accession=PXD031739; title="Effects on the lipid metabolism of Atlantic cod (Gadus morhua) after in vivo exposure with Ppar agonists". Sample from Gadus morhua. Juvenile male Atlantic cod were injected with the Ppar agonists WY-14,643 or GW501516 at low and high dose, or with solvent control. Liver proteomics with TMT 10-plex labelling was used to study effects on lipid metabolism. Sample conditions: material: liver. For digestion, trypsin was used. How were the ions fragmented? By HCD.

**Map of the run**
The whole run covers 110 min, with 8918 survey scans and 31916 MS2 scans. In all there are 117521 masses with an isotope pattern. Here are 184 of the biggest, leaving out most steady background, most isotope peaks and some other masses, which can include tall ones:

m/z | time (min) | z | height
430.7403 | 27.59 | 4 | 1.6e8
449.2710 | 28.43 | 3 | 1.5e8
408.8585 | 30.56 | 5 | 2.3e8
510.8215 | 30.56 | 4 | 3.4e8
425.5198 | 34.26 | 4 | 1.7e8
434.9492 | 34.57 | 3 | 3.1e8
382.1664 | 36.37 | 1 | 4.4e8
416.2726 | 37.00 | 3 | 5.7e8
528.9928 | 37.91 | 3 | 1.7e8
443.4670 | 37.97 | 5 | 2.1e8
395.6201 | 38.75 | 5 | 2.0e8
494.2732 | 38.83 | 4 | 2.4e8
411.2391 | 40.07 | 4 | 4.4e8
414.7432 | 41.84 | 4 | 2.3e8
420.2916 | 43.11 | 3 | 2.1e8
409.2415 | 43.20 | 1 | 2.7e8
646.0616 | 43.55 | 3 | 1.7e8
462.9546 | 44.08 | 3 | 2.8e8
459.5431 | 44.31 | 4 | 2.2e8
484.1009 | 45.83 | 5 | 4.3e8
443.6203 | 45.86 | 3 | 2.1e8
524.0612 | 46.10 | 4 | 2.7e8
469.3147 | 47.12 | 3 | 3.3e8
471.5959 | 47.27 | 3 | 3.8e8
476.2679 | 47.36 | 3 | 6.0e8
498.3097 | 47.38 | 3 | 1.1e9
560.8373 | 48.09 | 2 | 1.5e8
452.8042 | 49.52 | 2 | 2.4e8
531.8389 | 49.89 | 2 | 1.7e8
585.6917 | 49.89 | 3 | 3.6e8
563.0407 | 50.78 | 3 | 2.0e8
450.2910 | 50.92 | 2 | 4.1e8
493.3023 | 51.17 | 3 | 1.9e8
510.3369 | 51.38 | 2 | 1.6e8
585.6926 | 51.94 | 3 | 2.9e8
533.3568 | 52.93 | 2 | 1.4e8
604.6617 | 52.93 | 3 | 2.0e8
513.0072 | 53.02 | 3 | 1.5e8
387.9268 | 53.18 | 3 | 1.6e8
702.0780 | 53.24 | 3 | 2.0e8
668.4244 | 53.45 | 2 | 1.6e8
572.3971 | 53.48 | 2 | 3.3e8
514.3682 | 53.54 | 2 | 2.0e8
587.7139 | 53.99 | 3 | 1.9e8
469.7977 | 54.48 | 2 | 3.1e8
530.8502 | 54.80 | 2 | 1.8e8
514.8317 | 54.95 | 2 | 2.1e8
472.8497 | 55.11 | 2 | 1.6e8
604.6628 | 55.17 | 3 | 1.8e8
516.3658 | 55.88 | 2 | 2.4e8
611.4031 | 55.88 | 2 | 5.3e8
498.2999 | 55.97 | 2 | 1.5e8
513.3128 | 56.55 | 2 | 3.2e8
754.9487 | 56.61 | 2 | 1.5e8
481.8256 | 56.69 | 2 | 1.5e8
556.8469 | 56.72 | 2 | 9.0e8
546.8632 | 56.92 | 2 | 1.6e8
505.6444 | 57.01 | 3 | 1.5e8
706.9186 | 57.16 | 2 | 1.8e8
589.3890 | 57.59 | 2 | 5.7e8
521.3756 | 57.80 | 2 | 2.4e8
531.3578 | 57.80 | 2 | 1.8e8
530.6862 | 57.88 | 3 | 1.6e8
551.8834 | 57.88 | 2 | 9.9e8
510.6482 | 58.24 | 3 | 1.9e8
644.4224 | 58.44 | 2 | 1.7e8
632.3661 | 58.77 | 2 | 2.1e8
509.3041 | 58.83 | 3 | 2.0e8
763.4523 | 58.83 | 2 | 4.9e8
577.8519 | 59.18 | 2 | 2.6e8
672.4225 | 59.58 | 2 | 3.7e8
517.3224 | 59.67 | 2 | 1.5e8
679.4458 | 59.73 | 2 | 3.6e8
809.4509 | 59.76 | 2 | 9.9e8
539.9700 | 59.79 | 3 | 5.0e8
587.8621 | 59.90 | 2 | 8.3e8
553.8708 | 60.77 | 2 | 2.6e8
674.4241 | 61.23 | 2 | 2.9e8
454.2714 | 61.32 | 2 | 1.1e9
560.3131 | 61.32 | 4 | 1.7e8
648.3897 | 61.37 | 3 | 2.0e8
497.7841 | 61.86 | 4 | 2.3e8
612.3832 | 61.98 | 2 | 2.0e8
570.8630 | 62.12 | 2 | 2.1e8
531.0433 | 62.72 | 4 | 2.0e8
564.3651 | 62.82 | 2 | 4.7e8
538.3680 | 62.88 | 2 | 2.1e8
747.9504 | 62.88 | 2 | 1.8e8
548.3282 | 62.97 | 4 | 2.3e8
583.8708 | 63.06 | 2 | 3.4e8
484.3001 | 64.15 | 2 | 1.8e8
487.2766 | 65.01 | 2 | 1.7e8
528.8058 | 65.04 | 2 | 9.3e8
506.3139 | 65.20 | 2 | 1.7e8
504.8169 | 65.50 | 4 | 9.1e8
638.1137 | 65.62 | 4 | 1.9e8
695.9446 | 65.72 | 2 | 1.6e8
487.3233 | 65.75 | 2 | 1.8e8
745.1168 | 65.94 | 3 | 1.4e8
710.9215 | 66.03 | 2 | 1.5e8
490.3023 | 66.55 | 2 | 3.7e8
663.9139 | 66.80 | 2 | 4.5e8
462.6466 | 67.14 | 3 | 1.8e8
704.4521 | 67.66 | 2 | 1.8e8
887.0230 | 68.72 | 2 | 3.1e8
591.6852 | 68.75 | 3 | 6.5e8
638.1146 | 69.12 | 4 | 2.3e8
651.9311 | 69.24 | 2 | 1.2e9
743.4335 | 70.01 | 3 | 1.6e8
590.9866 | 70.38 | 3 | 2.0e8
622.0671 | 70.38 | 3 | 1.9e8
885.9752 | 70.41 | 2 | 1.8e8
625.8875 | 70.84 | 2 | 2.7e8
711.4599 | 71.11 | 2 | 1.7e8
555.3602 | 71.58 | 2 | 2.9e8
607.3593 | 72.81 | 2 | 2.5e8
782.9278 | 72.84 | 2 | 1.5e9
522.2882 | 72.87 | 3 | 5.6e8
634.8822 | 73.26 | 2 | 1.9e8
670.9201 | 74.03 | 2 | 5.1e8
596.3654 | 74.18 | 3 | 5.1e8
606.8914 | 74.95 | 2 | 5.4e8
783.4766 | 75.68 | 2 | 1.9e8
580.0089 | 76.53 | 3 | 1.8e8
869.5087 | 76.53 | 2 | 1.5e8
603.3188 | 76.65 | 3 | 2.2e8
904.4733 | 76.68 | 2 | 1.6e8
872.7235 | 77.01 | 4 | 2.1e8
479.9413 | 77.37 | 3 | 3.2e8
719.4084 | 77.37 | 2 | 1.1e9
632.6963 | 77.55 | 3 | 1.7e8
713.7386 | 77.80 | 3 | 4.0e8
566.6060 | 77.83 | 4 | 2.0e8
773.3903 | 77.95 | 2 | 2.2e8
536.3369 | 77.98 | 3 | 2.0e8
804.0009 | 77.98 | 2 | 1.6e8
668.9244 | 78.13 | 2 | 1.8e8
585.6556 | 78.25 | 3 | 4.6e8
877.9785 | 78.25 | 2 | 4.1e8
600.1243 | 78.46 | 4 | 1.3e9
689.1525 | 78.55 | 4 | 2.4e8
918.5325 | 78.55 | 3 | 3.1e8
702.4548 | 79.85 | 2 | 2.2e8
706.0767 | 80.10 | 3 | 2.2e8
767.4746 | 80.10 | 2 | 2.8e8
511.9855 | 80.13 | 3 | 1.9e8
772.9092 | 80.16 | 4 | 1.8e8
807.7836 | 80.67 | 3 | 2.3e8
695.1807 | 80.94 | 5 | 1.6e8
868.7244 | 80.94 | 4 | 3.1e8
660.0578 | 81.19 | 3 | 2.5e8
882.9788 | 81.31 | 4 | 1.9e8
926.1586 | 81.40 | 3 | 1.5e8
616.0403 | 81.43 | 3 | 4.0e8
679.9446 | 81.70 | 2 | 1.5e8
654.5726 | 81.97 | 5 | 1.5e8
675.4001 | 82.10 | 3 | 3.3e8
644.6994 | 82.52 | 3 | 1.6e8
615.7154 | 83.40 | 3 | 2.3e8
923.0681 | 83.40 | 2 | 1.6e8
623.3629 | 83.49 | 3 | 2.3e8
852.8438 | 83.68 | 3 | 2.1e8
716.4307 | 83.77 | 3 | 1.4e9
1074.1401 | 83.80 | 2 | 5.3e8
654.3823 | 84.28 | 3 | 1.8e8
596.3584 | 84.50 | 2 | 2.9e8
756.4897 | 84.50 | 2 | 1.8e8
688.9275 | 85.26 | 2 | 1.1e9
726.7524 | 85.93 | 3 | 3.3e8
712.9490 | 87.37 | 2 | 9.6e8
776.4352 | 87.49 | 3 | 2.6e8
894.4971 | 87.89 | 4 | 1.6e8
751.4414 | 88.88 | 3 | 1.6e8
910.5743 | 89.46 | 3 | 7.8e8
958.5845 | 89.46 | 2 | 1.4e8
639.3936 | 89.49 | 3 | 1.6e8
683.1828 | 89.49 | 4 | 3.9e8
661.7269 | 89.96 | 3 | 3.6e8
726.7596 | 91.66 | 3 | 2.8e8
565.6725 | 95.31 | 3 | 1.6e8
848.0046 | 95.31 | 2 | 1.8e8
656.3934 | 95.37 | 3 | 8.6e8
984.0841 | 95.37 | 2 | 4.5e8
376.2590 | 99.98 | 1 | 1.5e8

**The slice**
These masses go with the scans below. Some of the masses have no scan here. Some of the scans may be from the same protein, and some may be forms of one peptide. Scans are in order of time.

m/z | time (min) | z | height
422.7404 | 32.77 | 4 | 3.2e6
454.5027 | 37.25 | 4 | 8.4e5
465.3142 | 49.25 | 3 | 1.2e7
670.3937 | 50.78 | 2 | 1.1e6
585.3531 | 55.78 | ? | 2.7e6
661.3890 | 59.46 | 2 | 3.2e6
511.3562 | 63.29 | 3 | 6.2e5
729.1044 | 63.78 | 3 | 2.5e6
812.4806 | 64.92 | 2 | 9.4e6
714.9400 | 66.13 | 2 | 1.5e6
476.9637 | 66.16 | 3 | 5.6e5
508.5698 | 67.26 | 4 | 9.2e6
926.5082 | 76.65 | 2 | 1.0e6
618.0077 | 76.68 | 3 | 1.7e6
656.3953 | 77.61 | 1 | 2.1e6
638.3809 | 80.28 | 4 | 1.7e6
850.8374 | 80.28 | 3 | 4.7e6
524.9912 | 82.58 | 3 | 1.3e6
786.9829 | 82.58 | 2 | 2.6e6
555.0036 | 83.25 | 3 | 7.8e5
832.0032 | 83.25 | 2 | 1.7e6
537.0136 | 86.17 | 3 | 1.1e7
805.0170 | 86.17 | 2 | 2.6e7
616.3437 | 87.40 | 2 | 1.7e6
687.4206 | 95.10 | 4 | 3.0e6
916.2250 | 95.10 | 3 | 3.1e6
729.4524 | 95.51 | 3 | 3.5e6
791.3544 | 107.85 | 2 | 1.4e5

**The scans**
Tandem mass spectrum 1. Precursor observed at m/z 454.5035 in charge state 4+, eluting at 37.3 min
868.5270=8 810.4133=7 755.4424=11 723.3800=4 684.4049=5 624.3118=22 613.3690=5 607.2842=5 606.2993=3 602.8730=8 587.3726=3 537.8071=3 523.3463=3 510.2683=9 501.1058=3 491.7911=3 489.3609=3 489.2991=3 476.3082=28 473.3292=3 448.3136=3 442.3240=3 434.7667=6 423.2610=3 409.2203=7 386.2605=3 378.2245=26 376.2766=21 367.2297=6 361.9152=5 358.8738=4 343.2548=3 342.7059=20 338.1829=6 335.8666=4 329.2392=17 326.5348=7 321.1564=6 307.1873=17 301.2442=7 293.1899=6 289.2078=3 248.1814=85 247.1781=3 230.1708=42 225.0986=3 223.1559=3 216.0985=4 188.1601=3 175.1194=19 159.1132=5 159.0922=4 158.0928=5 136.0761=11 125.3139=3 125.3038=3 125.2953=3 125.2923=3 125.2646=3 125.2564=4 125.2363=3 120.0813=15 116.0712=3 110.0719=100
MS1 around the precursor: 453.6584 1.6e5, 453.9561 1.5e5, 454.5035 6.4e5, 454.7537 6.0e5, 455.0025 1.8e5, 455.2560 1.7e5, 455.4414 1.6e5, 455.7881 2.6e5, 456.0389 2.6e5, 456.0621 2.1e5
ID: (+229.16)-VFHAALHSVNTAYR [very strong]
Ions assigned: imm. H 110.0719, tag ion 230.1708, b2 476.3082, b5^2+ 378.2245, y5 624.3118, b4^2+ 342.7059, y1 175.1194, b1 329.2392, b3^2+ 307.1873, imm. F 120.0813, b5 755.4424, imm. Y 136.0761, y4 510.2683, b6 868.5270, y7 810.4133, y3 409.2203, a1 301.2442, y2 338.1829, y2-17 321.1564, b6^2+ 434.7667, y1-17 158.0928, b4 684.4049, y5-17 607.2842, b3 613.3690, int(NT) 216.0985, y6 723.3800, b7^3+ 335.8666, a2 448.3136, y5-18 606.2993, int(HS) 225.0986, b8-18^2+ 537.8071

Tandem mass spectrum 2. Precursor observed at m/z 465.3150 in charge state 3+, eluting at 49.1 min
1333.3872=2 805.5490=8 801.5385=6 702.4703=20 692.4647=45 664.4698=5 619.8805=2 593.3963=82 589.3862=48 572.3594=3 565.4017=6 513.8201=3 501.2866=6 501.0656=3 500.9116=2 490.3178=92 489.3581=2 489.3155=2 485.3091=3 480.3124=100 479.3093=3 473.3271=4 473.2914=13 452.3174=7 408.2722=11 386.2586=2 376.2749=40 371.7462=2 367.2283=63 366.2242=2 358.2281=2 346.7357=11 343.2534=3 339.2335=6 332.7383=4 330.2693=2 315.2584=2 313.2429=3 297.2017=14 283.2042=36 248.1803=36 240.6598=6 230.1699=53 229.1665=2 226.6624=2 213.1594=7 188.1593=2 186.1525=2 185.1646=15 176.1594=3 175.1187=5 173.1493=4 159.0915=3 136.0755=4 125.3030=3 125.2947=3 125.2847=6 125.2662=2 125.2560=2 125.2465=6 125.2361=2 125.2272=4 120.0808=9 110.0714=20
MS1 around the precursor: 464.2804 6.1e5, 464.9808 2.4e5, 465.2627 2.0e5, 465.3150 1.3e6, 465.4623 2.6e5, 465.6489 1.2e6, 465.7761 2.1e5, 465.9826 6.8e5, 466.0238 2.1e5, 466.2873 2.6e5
ID: (+229.16)-HLIVLVNK(+229.16) [very strong]
Ions assigned: b2 480.3124, y2 490.3178, b3 593.3963, b1 367.2283, tag ion 230.1699, y3 589.3862, b4 692.4647, y1 376.2749, y4 702.4703, imm. H 110.0714, int(IV-28) 185.1646, b3^2+ 297.2017, y2-17 473.2914, b4^2+ 346.7357, b5 805.5490, a2 452.3174, int(IV) 213.1594, b2^2+ 240.6598, a3 565.4017, y5 801.5385, a1 339.2335, a4 664.4698, y3-17 572.3594

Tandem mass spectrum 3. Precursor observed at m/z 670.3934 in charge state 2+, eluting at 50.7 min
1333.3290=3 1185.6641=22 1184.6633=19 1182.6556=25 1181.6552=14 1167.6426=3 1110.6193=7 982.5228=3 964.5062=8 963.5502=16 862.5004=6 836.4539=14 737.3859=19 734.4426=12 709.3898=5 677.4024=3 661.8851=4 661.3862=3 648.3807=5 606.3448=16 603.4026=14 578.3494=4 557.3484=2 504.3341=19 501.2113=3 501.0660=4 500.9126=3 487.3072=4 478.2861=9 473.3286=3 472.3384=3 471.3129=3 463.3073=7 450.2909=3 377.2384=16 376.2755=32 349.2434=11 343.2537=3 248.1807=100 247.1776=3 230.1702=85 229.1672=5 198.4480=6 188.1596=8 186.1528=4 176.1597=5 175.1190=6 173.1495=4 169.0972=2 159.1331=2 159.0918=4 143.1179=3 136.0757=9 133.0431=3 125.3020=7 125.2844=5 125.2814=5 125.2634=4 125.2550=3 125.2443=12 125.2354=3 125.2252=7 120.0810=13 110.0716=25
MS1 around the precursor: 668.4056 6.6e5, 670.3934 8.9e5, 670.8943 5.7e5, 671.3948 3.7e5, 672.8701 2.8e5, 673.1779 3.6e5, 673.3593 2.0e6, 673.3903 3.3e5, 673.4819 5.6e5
ID: (+229.16)-FTQMVQK(+229.16) [very strong]
Ions assigned: tag ion 230.1702, y1 376.2755, y2 504.3341, b4 737.3859, b3 606.3448, b1 377.2384, y6 963.5502, y3 603.4026, b5 836.4539, imm. F 120.0810, y4 734.4426, a1 349.2434, b2 478.2861, b6 964.5062, y5 862.5004, a4 709.3898, precursor-17^2+ 661.8851, y2-17 487.3072, a3 578.3494, a2 450.2909, precursor-18^2+ 661.3862

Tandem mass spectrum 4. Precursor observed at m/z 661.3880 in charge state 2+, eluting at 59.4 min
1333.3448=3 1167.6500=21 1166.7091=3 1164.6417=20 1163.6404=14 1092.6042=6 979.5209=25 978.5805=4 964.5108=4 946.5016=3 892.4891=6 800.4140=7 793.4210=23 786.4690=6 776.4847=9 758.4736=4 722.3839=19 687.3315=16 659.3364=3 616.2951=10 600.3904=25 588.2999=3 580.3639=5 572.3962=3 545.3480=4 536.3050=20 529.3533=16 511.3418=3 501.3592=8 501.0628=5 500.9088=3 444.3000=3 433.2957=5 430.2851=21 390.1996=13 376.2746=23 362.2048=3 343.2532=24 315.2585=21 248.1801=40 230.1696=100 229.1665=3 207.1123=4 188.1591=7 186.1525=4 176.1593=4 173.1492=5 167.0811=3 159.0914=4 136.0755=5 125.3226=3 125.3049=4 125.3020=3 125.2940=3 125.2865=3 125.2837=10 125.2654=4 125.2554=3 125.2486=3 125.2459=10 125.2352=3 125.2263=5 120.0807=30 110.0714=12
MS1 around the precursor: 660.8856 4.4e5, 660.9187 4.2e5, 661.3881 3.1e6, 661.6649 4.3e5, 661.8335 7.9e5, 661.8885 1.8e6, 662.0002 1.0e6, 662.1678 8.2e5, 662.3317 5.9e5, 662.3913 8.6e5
ID: (+229.16)-ISVAWC(+57.02)K(+229.16) [very strong]
Ions assigned: tag ion 230.1696, b4 600.3904, y6 979.5209, b1 343.2532, y1 376.2746, y4 793.4210, b2 430.2851, a1 315.2585, y2 536.3050, y3 722.3839, b3 529.3533, a3 501.3592, b5 786.4690, y5 892.4891, a5 758.4736, imm. W 159.0914, b3-18 511.3418, b6 946.5016, a4 572.3962
Probably co-isolated: (+229.16)-ITTPVFGK(+229.16), charge 2, m/z 660.92; its peaks: y2 433.2957, b2 444.3000, b3 545.3480, y3 580.3639, y5 776.4847, y7 978.5805

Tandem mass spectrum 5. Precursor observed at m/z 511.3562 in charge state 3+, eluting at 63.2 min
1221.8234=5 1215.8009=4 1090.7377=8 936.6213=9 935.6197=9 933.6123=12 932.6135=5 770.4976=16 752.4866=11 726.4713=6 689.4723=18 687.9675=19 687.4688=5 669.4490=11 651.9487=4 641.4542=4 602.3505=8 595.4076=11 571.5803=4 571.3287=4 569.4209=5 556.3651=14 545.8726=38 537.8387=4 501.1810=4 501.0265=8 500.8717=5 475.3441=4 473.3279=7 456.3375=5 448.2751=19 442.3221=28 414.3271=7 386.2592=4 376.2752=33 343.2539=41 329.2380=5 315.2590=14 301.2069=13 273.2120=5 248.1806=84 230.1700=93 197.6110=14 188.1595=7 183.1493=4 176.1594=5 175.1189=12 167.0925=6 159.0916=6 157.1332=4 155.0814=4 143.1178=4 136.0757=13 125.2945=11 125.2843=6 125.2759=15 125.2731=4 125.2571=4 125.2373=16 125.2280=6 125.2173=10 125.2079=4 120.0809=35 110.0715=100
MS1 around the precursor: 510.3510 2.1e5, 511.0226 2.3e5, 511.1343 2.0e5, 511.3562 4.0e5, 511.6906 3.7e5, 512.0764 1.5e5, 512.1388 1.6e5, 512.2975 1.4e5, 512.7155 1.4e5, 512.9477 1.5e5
ID: no confident match

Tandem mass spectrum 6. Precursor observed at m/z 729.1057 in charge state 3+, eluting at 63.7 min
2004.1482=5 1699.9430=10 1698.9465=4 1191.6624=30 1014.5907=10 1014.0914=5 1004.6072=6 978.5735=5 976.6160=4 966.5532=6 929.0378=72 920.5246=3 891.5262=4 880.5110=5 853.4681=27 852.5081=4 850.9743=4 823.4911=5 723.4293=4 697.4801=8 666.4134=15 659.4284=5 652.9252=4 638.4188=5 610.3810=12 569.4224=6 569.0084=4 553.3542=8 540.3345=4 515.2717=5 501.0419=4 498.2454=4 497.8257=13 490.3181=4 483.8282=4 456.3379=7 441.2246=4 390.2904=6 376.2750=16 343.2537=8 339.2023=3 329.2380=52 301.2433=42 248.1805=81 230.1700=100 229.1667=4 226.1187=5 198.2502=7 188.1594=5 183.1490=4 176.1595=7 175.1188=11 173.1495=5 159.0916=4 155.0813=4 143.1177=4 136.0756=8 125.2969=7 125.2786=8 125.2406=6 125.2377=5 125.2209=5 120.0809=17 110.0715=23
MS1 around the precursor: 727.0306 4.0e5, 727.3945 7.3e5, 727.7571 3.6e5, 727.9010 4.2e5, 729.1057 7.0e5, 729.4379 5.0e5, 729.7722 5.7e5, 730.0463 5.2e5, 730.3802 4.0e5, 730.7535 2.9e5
ID: (+229.16)-VPGGPK(+229.16)PQLPIQGPWR [very strong]
Ions assigned: tag ion 230.1700, y15^2+ 929.0378, b1 329.2380, a1 301.2433, y10 1191.6624, y7 853.4681, int(PGGPK(+229.16)) 666.4134, b6^2+ 497.8257, b8^2+ 610.3810, y1 175.1188, y8 966.5532, y12^2+ 823.4911, y4 515.2717, y14^2+ 880.5110, y4-17 498.2454, imm. W 159.0916, b4 540.3345, precursor-17^3+ 723.4293, y3-17 441.2246, y15-17^2+ 920.5246, int(PQL) 339.2023

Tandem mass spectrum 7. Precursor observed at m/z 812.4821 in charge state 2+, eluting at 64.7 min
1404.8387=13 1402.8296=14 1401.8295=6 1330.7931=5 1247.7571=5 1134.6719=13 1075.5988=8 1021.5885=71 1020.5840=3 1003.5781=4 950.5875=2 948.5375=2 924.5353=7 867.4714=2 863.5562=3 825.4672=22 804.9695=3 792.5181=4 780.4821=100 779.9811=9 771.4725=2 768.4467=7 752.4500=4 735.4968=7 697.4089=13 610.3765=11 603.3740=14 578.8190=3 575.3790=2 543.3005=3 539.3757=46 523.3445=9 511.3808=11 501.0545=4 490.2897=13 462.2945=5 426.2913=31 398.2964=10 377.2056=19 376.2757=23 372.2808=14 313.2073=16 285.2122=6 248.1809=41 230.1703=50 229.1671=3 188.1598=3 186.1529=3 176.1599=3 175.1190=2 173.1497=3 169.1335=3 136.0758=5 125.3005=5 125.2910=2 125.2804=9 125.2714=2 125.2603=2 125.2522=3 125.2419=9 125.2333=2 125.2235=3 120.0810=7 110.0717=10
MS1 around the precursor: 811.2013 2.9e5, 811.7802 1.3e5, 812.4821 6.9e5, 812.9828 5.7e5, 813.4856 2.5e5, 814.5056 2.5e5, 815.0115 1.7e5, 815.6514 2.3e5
ID: no peptide assigned

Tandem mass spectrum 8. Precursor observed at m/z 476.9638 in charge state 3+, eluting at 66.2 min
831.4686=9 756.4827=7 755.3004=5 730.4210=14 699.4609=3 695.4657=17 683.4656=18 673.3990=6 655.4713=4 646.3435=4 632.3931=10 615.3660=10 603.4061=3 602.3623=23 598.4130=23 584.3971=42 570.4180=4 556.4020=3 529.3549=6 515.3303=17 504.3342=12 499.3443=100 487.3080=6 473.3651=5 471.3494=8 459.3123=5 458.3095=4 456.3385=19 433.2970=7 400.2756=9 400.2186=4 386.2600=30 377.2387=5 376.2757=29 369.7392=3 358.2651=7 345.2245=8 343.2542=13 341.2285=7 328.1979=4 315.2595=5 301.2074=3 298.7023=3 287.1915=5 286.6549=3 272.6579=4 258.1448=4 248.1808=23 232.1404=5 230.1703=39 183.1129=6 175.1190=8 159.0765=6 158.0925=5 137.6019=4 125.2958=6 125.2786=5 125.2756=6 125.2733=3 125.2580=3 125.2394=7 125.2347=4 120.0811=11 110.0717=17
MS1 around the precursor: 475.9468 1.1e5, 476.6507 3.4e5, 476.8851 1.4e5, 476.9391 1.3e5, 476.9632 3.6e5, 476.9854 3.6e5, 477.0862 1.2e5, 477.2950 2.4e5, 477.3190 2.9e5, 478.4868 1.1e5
ID: (+229.16)-GVLVTGASGLLGR [very strong]
Ions assigned: b3 499.3443, tag ion 230.1703, b2 386.2600, y6 602.3623, b4 598.4130, y5 515.3303, y8 730.4210, y9 831.4686, a3 471.3494, y1 175.1190, y3 345.2245, b6 756.4827, a2 358.2651, int(TG) 159.0765, y7 673.3990, y2 232.1404, y1-17 158.0925, b1 287.1915, y4 458.3095, y3-17 328.1979, a4 570.4180, int(VTG) 258.1448, b5 699.4609

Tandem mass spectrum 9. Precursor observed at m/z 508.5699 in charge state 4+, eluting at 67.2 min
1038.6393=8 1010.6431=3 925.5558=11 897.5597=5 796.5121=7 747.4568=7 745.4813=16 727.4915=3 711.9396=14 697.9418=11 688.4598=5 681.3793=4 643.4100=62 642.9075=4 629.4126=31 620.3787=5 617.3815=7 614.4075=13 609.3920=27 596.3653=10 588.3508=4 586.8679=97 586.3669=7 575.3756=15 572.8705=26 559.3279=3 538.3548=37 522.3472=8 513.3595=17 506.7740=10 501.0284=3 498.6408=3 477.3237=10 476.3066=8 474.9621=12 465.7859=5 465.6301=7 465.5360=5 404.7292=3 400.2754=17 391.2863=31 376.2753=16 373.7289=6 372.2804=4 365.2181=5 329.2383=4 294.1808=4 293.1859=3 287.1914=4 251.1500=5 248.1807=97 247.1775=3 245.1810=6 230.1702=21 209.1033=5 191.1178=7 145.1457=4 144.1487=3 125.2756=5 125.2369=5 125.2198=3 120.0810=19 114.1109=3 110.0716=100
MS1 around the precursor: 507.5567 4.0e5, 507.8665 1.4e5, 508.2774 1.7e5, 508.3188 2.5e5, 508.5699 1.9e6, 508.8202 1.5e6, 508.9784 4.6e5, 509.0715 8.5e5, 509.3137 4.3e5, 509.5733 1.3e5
ID: no peptide assigned

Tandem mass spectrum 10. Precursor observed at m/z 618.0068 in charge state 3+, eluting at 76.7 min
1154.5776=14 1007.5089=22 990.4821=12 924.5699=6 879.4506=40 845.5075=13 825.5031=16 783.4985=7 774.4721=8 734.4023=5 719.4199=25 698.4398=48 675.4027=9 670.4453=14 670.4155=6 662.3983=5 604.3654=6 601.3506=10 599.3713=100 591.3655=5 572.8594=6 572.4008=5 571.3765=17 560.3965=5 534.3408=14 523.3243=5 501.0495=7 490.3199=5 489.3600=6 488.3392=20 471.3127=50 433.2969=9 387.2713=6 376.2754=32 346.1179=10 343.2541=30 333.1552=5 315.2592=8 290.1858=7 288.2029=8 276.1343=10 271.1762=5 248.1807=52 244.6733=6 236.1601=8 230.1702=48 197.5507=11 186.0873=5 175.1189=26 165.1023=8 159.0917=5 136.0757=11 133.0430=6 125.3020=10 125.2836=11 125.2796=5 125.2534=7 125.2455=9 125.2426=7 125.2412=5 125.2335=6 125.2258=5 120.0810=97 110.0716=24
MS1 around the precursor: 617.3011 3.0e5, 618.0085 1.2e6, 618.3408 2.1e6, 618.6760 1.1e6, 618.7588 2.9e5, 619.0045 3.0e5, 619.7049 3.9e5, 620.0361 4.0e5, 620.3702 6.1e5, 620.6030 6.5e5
ID: (+229.16)-LQQVFQC(+57.02)GQFVIR [very strong]
Ions assigned: b3 599.3713, imm. F 120.0810, b2 471.3127, tag ion 230.1702, b4 698.4398, y7 879.4506, b1 343.2541, y1 175.1189, y6 719.4199, y8 1007.5089, a3 571.3765, y9 1154.5776, a4 670.4453, y4 534.3408, b5 845.5075, y8-17 990.4821, int(QC(+57.02)G) 346.1179, int(FQ) 276.1343, a1 315.2592, y2 288.2029, y3 387.2713, imm. C(cam) 133.0430, y5 662.3983, int(GQ) 186.0873, int(GQF) 333.1552, y2-17 271.1762

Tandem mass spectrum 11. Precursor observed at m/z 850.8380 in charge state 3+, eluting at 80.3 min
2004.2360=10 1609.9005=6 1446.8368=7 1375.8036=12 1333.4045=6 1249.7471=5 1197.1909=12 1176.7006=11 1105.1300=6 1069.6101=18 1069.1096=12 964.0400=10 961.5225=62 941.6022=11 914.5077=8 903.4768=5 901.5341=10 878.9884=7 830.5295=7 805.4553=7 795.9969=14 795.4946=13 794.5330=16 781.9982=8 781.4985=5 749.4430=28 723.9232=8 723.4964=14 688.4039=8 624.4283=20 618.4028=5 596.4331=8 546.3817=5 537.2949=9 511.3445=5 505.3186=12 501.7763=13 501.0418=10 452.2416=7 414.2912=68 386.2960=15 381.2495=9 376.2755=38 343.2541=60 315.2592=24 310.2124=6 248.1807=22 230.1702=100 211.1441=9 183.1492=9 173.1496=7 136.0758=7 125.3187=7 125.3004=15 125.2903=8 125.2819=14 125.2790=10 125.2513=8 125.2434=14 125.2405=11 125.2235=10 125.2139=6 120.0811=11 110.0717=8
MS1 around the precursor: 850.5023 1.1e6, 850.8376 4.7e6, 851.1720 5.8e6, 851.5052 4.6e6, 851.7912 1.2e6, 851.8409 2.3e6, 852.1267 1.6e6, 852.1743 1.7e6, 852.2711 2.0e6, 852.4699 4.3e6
ID: (+229.16)-LAPIVAFYAGK(+229.16)PDMLEK(+229.16) [very strong]
Ions assigned: tag ion 230.1702, b2 414.2912, y6 961.5225, b1 343.2541, y1 376.2755, y4 749.4430, a1 315.2592, b4 624.4283, y15^2+ M+1 1069.6101, b6 794.5330, a2 386.2960, b11^2+ M+1 795.9969, b5 723.4964, b11^2+ 795.4946, y15^2+ 1069.1096, y2 505.3186, y8 1375.8036, imm. F 120.0811, b7 941.6022, b13^2+ 901.5341, y13^2+ 964.0400, int(PI-28) 183.1492, int(APIV) 381.2495, int(PI) 211.1441, y8^2+ 688.4039, y9^2+ 723.9232, a4 596.4331, y12^2+ 914.5077, y9 1446.8368, y11^2+ 878.9884, imm. Y 136.0758, y10^2+ 805.4553, int(PIV) 310.2124, y10 1609.9005, y3 618.4028, b3 511.3445

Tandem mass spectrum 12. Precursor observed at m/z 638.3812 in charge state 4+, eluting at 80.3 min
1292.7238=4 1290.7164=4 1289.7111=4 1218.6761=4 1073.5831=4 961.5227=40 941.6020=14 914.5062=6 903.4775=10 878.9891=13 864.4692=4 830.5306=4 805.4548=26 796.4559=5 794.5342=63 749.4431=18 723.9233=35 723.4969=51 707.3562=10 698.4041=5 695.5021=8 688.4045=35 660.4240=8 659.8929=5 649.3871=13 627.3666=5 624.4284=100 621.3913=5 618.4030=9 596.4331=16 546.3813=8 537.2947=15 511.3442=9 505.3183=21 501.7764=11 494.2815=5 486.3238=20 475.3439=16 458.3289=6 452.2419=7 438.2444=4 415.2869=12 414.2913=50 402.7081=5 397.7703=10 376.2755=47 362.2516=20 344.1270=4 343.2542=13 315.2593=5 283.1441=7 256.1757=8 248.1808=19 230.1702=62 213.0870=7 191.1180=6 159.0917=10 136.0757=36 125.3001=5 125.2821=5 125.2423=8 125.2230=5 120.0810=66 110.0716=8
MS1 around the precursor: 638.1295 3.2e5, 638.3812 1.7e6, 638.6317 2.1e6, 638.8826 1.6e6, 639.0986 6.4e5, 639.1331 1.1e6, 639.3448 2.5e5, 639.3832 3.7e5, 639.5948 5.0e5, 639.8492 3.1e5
Same neutral mass as scan 11, in a different charge state and at about the same time. The peaks in common include scan 11's y3, y4, y6, y8^2+, y9^2+, y10^2+, y11^2+ and y12^2+.
ID: (+229.16)-LAPIVAFYAGK(+229.16)PDMLEK(+229.16) [very strong]
Ions assigned: b4 624.4284, imm. F 120.0810, b6 794.5342, tag ion 230.1702, b5 723.4969, b2 414.2913, y1 376.2755, y6 961.5227, imm. Y 136.0757, y8^2+ 688.4045, y9^2+ 723.9233, y10^2+ 805.4548, y2 505.3183, int(AGK(+229.16)) 486.3238, y4 749.4431, a4 596.4331, b7 941.6020, int(YAGK(+229.16)) 649.3871, b1 343.2542, y11^2+ 878.9891, int(GK(+229.16)) 415.2869, y3 618.4030, b3 511.3442, a5 695.5021, int(PD) 213.0870, y12^2+ 914.5062, int(GK(+229.16)PD) 627.3666, y7^2+ 659.8929, y10-18^2+ 796.4559, a1 315.2593, y5 864.4692, int(PDM) 344.1270

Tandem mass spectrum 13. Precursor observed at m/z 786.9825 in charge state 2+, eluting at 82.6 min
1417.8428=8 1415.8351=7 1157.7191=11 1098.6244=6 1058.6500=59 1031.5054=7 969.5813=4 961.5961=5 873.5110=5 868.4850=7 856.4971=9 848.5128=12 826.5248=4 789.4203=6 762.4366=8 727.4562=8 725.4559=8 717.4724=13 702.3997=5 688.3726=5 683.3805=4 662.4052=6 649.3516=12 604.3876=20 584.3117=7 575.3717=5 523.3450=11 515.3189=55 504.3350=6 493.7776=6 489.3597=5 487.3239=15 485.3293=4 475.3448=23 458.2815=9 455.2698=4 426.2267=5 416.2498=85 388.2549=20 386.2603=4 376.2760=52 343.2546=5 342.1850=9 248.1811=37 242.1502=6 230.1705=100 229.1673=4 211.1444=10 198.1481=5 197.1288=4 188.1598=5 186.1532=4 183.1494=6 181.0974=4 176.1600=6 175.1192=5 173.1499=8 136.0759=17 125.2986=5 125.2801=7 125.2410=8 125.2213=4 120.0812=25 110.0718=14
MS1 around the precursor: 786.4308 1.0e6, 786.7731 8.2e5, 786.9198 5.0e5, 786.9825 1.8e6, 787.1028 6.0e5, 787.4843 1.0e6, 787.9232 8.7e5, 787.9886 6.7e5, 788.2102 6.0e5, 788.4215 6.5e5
ID: (+229.16)-WVPLMIEVK(+229.16) [very strong]
Ions assigned: tag ion 230.1705, b1 416.2498, y7 1058.6500, b2 515.3189, y1 376.2760, y2 475.3448, a1 388.2549, y3 604.3876, a2 487.3239, y4 717.4724, y5 848.5128, y8 1157.7191, int(PL) 211.1444, b5 856.4971, int(PLM) 342.1850, b4 725.4559, int(PLMIE) 584.3117, b7 1098.6244, int(PL-28) 183.1494, y6 961.5961, int(PLMIEV) 683.3805, int(VP) 197.1288, b6 969.5813, int(PLMI) 455.2698

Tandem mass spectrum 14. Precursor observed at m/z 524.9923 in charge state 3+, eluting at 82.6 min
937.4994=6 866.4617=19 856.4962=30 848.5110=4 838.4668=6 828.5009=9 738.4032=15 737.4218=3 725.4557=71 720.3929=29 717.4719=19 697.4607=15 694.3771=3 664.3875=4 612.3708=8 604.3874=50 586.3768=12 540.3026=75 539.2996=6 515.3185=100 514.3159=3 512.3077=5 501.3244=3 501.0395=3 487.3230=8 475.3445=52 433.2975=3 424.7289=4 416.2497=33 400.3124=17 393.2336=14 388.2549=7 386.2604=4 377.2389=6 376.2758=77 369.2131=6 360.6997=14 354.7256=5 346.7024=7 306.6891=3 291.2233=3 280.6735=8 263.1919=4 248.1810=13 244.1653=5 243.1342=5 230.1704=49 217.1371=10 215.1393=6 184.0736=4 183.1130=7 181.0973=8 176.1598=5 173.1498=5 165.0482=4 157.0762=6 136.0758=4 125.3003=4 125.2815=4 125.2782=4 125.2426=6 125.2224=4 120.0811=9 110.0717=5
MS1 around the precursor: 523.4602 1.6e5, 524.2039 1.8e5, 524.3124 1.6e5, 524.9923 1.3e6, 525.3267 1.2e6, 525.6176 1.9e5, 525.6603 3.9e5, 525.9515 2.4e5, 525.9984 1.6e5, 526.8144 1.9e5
The same neutral mass as scan 13, at another charge and at about the same time. Recurring here: scan 13's b2, b4, b5, y1, y2, y3, y4 and y5.
ID: (+229.16)-WVPLMIEVK(+229.16) [very strong]
Ions assigned: b2 515.3185, y1 376.2758, b4 725.4557, y2 475.3445, y3 604.3874, tag ion 230.1704, b1 416.2497, b5 856.4962, y4 717.4719, a4 697.4607, y3-18 586.3768, a5 828.5009, a2 487.3230, b3 612.3708, a1 388.2549, int(IE-28) 215.1393, int(IE) 243.1342, y5 848.5110

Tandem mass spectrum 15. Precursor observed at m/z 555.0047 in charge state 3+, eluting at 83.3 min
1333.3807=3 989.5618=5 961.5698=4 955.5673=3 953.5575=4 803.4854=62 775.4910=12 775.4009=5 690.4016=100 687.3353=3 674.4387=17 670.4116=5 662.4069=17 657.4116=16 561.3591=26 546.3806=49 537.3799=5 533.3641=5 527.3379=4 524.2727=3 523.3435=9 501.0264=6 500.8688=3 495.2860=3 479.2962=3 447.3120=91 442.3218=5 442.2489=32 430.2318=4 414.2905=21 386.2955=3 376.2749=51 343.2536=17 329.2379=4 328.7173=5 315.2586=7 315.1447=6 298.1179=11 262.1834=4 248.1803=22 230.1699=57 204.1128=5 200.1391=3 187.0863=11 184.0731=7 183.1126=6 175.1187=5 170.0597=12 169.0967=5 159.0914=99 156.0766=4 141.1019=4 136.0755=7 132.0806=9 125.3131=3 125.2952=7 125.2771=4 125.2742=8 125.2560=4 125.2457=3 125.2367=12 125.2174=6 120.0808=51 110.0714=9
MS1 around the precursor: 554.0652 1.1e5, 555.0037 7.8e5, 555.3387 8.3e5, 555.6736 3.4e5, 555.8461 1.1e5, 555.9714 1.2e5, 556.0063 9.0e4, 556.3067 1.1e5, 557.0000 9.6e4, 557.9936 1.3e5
ID: (+229.16)-LAFELWQVAK(+229.16) [very strong]
Ions assigned: b4 690.4016, imm. W 159.0914, y2 447.3120, b5 803.4854, tag ion 230.1699, imm. F 120.0808, y1 376.2749, y3 546.3806, b3 561.3591, b2 414.2905, a4 662.4069, y4 674.4387, b1 343.2536, y4-17 657.4116, a5 775.4910, a1 315.2586, int(WQ) 315.1447, b6 989.5618, a3 533.3641, a6 961.5698, a2 386.2955

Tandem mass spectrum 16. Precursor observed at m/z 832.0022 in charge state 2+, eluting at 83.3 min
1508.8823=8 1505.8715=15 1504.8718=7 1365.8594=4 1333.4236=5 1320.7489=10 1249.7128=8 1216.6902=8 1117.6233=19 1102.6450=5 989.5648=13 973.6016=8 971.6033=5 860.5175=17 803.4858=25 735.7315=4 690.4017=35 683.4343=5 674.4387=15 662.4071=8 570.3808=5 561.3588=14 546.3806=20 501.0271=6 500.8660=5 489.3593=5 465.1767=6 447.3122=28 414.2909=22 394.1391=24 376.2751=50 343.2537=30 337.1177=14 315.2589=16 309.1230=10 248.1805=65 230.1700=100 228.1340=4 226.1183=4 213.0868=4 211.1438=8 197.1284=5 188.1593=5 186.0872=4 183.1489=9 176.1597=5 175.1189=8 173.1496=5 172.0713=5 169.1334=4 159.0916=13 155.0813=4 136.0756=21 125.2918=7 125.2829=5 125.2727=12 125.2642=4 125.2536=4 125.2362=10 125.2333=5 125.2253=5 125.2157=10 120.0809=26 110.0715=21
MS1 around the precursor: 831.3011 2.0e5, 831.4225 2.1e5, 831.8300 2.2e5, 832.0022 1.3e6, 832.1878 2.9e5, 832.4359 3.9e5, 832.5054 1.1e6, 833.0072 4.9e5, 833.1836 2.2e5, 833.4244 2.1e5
The same neutral mass as scan 15, in a different charge state and at about the same time. Recurring here: scan 15's b3, b4, b5, b6, y1, y2, y3 and y4.
ID: (+229.16)-LAFELWQVAK(+229.16) [very strong]
Ions assigned: tag ion 230.1700, y1 376.2751, b4 690.4017, b1 343.2537, y2 447.3122, imm. F 120.0809, b5 803.4858, b2 414.2909, y3 546.3806, b7 1117.6233, y5 860.5175, a1 315.2589, y4 674.4387, b3 561.3588, imm. W 159.0916, b6 989.5648, y9 1320.7489, y8 1249.7128, y6 973.6016, b8 1216.6902, a4 662.4071, y7 1102.6450, int(QV) 228.1340

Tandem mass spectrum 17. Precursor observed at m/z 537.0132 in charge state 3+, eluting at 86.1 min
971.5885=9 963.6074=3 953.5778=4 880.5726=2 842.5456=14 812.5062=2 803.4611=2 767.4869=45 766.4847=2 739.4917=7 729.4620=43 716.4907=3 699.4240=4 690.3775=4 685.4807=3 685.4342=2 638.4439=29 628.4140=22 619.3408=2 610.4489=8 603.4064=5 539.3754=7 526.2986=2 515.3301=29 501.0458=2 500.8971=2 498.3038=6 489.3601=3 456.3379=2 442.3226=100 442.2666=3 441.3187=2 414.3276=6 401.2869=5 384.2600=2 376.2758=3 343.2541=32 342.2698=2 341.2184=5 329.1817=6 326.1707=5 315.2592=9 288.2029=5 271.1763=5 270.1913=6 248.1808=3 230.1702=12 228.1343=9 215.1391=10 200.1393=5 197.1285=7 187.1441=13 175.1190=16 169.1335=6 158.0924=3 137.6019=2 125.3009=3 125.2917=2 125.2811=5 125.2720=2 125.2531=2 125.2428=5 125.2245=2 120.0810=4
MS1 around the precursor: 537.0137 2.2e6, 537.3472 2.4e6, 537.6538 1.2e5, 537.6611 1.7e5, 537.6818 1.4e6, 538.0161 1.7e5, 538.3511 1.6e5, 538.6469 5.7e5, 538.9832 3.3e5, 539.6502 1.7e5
ID: (+229.16)-IVPVEITINLLR [very strong]
Ions assigned: b2 442.3226, b5 767.4869, y6 729.4620, b1 343.2541, b4 638.4439, y4 515.3301, y5 628.4140, y1 175.1190, y7 842.5456, int(IT-28) 187.1441, tag ion 230.1702, int(IT) 215.1391, a1 315.2592, y8 971.5885, int(IN) 228.1343, a4 610.4489, a5 739.4917, int(VP) 197.1285, b3 539.3754, a2 414.3276, int(TIN) 329.1817, y4-17 498.3038, y2-18 270.1913, int(VP-28) 169.1335, y2-17 271.1763, y2 288.2029, int(INL) 341.2184, int(PVE) 326.1707, y3 401.2869, int(IN-28) 200.1393, y8-18 953.5778, int(ITIN) 442.2666, y1-17 158.0924, b7-18 963.6074, b6 880.5726, y3-17 384.2600

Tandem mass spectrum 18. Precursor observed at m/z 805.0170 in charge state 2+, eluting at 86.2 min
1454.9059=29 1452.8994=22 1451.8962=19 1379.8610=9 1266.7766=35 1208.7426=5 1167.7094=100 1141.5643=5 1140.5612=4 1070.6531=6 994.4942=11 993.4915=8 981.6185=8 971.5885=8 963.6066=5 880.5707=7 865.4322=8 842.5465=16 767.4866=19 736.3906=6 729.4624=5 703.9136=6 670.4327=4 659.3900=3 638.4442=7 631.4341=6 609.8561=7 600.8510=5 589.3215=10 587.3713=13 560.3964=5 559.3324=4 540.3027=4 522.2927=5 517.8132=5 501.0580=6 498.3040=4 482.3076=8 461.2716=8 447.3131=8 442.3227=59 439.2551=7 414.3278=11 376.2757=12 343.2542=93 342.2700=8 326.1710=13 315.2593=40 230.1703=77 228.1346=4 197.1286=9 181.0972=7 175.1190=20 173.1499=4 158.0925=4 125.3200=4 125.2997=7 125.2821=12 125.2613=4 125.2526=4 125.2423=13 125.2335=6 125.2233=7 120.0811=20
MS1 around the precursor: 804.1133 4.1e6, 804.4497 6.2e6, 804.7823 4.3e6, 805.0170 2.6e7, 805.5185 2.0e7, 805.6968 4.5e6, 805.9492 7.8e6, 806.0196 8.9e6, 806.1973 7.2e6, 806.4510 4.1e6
The same neutral mass as scan 17, at another charge and at about the same time. Recurring here: that scan's b2, b4, b5, b6, y1, y6, y7 and y8.
ID: (+229.16)-IVPVEITINLLR [very strong]
Ions assigned: y10 1167.7094, b1 343.2542, tag ion 230.1703, b2 442.3227, a1 315.2593, y11 1266.7766, y1 175.1190, b5 767.4866, y7 842.5465, int(PVE) 326.1710, a2 414.3278, int(VP) 197.1286, y8 971.5885, b7 981.6185, int(PVEI) 439.2551, b4 638.4442, b6 880.5707, y9 1070.6531, b7-18 963.6066, b9 1208.7426, y6 729.4624, y4-17 498.3040, int(PVEIT) 540.3027, y1-17 158.0925, int(IN) 228.1346

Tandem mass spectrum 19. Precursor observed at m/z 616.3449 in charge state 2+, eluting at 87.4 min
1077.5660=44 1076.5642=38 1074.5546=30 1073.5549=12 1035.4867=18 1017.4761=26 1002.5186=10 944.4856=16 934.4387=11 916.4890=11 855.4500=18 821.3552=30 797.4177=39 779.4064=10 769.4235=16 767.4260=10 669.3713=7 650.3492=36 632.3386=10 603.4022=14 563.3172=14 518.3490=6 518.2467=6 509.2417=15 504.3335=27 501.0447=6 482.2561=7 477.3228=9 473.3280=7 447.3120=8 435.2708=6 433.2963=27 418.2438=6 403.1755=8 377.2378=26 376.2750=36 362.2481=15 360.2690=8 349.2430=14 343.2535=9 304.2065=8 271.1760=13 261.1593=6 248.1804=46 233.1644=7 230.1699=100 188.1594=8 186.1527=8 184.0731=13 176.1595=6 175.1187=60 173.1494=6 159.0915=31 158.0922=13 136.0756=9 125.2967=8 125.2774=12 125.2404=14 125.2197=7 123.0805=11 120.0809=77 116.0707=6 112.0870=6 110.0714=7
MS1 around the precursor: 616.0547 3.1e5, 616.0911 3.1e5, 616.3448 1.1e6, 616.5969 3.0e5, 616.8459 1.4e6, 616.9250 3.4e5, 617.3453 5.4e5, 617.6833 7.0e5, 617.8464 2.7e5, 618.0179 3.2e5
ID: (+229.16)-FWSFFLR [very strong]
Ions assigned: tag ion 230.1699, imm. F 120.0809, y1 175.1187, b4 797.4177, b3 650.3492, imm. W 159.0915, b1 377.2378, y6 855.4500, b5 944.4856, a4 769.4235, b2 563.3172, a1 349.2430, y2-17 271.1760, y1-17 158.0922, a5 916.4890, b4-18 779.4064, b3-18 632.3386, y5 669.3713, y3-17 418.2438, y3 435.2708, imm. R-17 112.0870

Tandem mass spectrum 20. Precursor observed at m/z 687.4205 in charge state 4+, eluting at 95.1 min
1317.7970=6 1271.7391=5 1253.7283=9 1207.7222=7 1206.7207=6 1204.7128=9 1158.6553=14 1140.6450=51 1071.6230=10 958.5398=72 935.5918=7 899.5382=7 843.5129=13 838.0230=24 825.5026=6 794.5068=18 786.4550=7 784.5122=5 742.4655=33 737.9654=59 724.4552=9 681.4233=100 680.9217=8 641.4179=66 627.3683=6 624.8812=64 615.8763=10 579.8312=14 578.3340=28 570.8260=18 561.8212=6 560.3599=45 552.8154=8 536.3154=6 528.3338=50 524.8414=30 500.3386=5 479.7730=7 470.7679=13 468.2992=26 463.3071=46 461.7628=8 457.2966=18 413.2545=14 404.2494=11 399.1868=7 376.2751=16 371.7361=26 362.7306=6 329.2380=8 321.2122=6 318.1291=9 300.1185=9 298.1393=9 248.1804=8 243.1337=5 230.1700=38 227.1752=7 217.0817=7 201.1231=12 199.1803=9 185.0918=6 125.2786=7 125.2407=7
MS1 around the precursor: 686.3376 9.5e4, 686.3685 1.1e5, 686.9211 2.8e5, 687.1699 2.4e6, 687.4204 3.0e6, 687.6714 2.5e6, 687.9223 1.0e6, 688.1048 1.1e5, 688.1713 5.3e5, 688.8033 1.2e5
ID: (+229.16)-VQALTTDLSLILEALK(+229.16)DSK(+229.16) at M+1 [very strong]
Ions assigned: y8^2+ 681.4233, b7 958.5398, b4 641.4179, y7^2+ 624.8812, y9^2+ 737.9654, b9-18 1140.6450, b3 528.3338, y2 463.3071, y6^2+ 560.3599, tag ion 230.1700, b5 742.4655, y5^2+ 524.8414, y3 578.3340, y4^2+ 468.2992, y11^2+ 838.0230, b2 457.2966, y10^2+ 794.5068, y1 376.2751, b9 1158.6553, b6 843.5129, int(LS) 201.1231, b8 1071.6230, y7-18^2+ 615.8763, b5-18 724.4552, int(LI-28) 199.1803, b10-18 1253.7283, int(TTD) 318.1291, int(TTD-18) 300.1185, b1 329.2380, int(LI) 227.1752, int(TD) 217.0817, y4 935.5918, b6-18 825.5026, b10 1271.7391, a3 500.3386, int(LE) 243.1337

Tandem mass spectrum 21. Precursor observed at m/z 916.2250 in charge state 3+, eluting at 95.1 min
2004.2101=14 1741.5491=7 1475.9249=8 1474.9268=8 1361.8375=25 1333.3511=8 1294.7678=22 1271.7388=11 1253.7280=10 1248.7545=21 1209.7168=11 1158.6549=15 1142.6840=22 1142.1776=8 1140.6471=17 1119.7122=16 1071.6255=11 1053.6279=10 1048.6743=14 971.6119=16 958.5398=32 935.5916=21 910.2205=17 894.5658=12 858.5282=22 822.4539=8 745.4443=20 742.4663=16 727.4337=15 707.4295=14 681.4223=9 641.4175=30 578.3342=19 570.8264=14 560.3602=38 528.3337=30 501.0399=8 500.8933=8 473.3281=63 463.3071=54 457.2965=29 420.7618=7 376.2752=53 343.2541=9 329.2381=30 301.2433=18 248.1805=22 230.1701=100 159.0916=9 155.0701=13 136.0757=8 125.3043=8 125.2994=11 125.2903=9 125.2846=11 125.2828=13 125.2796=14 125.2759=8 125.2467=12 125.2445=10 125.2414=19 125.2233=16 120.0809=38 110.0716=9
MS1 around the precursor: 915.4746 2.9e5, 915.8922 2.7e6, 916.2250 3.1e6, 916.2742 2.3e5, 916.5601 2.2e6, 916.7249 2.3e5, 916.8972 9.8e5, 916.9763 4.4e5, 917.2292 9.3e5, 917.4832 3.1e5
ID: (+229.16)-VQALTTDLSLILEALK(+229.16)DSK(+229.16) at M+1 [very strong]
Ions assigned: tag ion 230.1701, y2 463.3071, y1 376.2752, y6^2+ 560.3602, b7 958.5398, b4 641.4175, b3 528.3337, b1 329.2381, b2 457.2965, y8 1361.8375, b17^2+ M+1 1142.6840, y7 1248.7545, y4 935.5916, y3 578.3342, a1 301.2433, precursor-17^3+ 910.2205, b9-18 1140.6471, y6 1119.7122, b5 742.4663, b9 1158.6549, y14 2004.2101, y5 1048.6743, y12^2+ 894.5658, b8 1071.6255, b10 1271.7388, b10-18 1253.7280, y8^2+ 681.4223, b17^2+ 1142.1776, y9 M+1 1475.9249, y9 1474.9268

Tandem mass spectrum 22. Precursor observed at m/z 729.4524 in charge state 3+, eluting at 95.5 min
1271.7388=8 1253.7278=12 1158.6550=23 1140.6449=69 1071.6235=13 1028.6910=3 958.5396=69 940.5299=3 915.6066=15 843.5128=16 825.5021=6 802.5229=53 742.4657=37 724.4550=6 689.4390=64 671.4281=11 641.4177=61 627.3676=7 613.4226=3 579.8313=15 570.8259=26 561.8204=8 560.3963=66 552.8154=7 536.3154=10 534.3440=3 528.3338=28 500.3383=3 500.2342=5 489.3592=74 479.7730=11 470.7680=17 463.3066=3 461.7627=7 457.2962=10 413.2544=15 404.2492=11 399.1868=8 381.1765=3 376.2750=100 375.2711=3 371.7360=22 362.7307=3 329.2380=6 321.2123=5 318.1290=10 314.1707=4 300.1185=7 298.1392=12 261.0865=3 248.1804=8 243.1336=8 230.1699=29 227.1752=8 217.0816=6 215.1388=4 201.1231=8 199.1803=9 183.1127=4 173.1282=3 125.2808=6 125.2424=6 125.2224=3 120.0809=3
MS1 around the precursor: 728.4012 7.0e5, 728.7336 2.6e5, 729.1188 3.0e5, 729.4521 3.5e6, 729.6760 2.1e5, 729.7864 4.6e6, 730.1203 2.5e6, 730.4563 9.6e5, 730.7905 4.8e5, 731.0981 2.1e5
ID: (+229.16)-VQALTTDLSLILEALK(+229.16) [very strong]
Ions assigned: y1 376.2750, y2 489.3592, b9-18 1140.6449, b7 958.5396, y3 560.3963, y4 689.4390, b4 641.4177, y5 802.5229, b5 742.4657, tag ion 230.1699, b3 528.3338, b9 1158.6550, b6 843.5128, y6 915.6066, b8 1071.6235, b10-18 1253.7278, y4-18 671.4281, b2 457.2962, int(TTD) 318.1290, int(LI-28) 199.1803, int(LS) 201.1231, b10 1271.7388, int(LI) 227.1752, int(LE) 243.1336, int(TTD-18) 300.1185, int(TD) 217.0816, b5-18 724.4550, b6-18 825.5021, b1 329.2380, int(LT) 215.1388, int(LS-18) 183.1127, int(LEA) 314.1707, a4 613.4226, a3 500.3383, int(LS-28) 173.1282, b7-18 940.5299, y7 1028.6910

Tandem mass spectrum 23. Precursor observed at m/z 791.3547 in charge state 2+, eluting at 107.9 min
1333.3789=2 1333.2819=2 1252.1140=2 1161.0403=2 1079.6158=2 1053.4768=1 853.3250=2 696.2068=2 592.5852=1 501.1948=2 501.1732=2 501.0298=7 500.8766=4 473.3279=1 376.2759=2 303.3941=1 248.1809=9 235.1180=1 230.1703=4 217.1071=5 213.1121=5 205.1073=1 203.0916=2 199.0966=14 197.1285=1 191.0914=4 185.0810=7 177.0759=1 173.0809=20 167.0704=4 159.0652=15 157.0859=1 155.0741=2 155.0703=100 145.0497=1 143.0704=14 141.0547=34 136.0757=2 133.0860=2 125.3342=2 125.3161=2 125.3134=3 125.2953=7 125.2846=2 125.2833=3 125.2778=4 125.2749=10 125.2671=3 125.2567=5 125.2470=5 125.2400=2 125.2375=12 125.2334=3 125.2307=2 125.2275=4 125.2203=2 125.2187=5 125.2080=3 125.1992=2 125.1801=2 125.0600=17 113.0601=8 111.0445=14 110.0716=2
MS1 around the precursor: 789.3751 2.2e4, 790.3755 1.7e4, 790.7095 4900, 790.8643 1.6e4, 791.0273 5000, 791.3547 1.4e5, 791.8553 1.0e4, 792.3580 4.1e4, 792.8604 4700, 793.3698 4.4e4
ID: none found

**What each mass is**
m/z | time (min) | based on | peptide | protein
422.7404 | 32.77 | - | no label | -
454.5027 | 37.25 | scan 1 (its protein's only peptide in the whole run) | (+229.16)-VFHAALHSVNTAYR | ubl7 (rests on one peptide)
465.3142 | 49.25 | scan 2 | (+229.16)-HLIVLVNK(+229.16) | gspt1l
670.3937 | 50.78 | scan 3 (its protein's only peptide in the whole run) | (+229.16)-FTQMVQK(+229.16) | TIMM8B (rests on one peptide)
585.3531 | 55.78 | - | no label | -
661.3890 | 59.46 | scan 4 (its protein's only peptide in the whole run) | (+229.16)-ISVAWC(+57.02)K(+229.16) | top1a (rests on one peptide)
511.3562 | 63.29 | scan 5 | no label | -
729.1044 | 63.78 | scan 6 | (+229.16)-VPGGPK(+229.16)PQLPIQGPWR | eif2b5
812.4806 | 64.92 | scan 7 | no label | -
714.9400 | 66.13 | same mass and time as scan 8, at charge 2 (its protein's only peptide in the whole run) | (+229.16)-GVLVTGASGLLGR | mat2b (rests on one peptide)
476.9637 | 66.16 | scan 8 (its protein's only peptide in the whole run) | (+229.16)-GVLVTGASGLLGR | mat2b (rests on one peptide)
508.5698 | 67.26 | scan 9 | no label | -
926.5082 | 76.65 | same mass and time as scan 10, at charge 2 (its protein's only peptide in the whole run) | (+229.16)-LQQVFQC(+57.02)GQFVIR | TOMM7 (rests on one peptide)
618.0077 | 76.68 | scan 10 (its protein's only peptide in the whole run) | (+229.16)-LQQVFQC(+57.02)GQFVIR | TOMM7 (rests on one peptide)
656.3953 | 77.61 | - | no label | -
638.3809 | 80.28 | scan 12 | (+229.16)-LAPIVAFYAGK(+229.16)PDMLEK(+229.16) | eif2b5
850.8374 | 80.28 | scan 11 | (+229.16)-LAPIVAFYAGK(+229.16)PDMLEK(+229.16) | eif2b5
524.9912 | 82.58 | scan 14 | (+229.16)-WVPLMIEVK(+229.16) | larp1
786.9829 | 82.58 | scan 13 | (+229.16)-WVPLMIEVK(+229.16) | larp1
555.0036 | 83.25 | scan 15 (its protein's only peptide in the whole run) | (+229.16)-LAFELWQVAK(+229.16) | ldlrap1a (rests on one peptide)
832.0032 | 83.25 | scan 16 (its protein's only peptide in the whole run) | (+229.16)-LAFELWQVAK(+229.16) | ldlrap1a (rests on one peptide)
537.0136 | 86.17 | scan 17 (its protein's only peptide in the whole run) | (+229.16)-IVPVEITINLLR | cmpk (rests on one peptide)
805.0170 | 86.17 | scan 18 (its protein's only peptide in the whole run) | (+229.16)-IVPVEITINLLR | cmpk (rests on one peptide)
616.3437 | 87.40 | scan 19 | (+229.16)-FWSFFLR | larp1
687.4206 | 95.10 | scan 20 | (+229.16)-VQALTTDLSLILEALK(+229.16)DSK(+229.16) at M+1 | larp1
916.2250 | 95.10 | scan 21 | (+229.16)-VQALTTDLSLILEALK(+229.16)DSK(+229.16) at M+1 | larp1
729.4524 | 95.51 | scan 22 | (+229.16)-VQALTTDLSLILEALK(+229.16) | larp1
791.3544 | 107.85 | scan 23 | no label | -

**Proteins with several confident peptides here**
- Scans 6, 11 and 12: 2 peptides of Selenoprotein J (eif2b5, A0A8C4ZL34). These scans cover residues 112-127 and 159-175 of its 313 residues.
- Scans 13, 14, 19, 20, 21 and 22: 4 peptides of HTH La-type RNA-binding domain-containing protein (larp1, A0A8C5BQG4). These scans cover residues 254-262, 434-452 and 919-925 of its 1096 residues.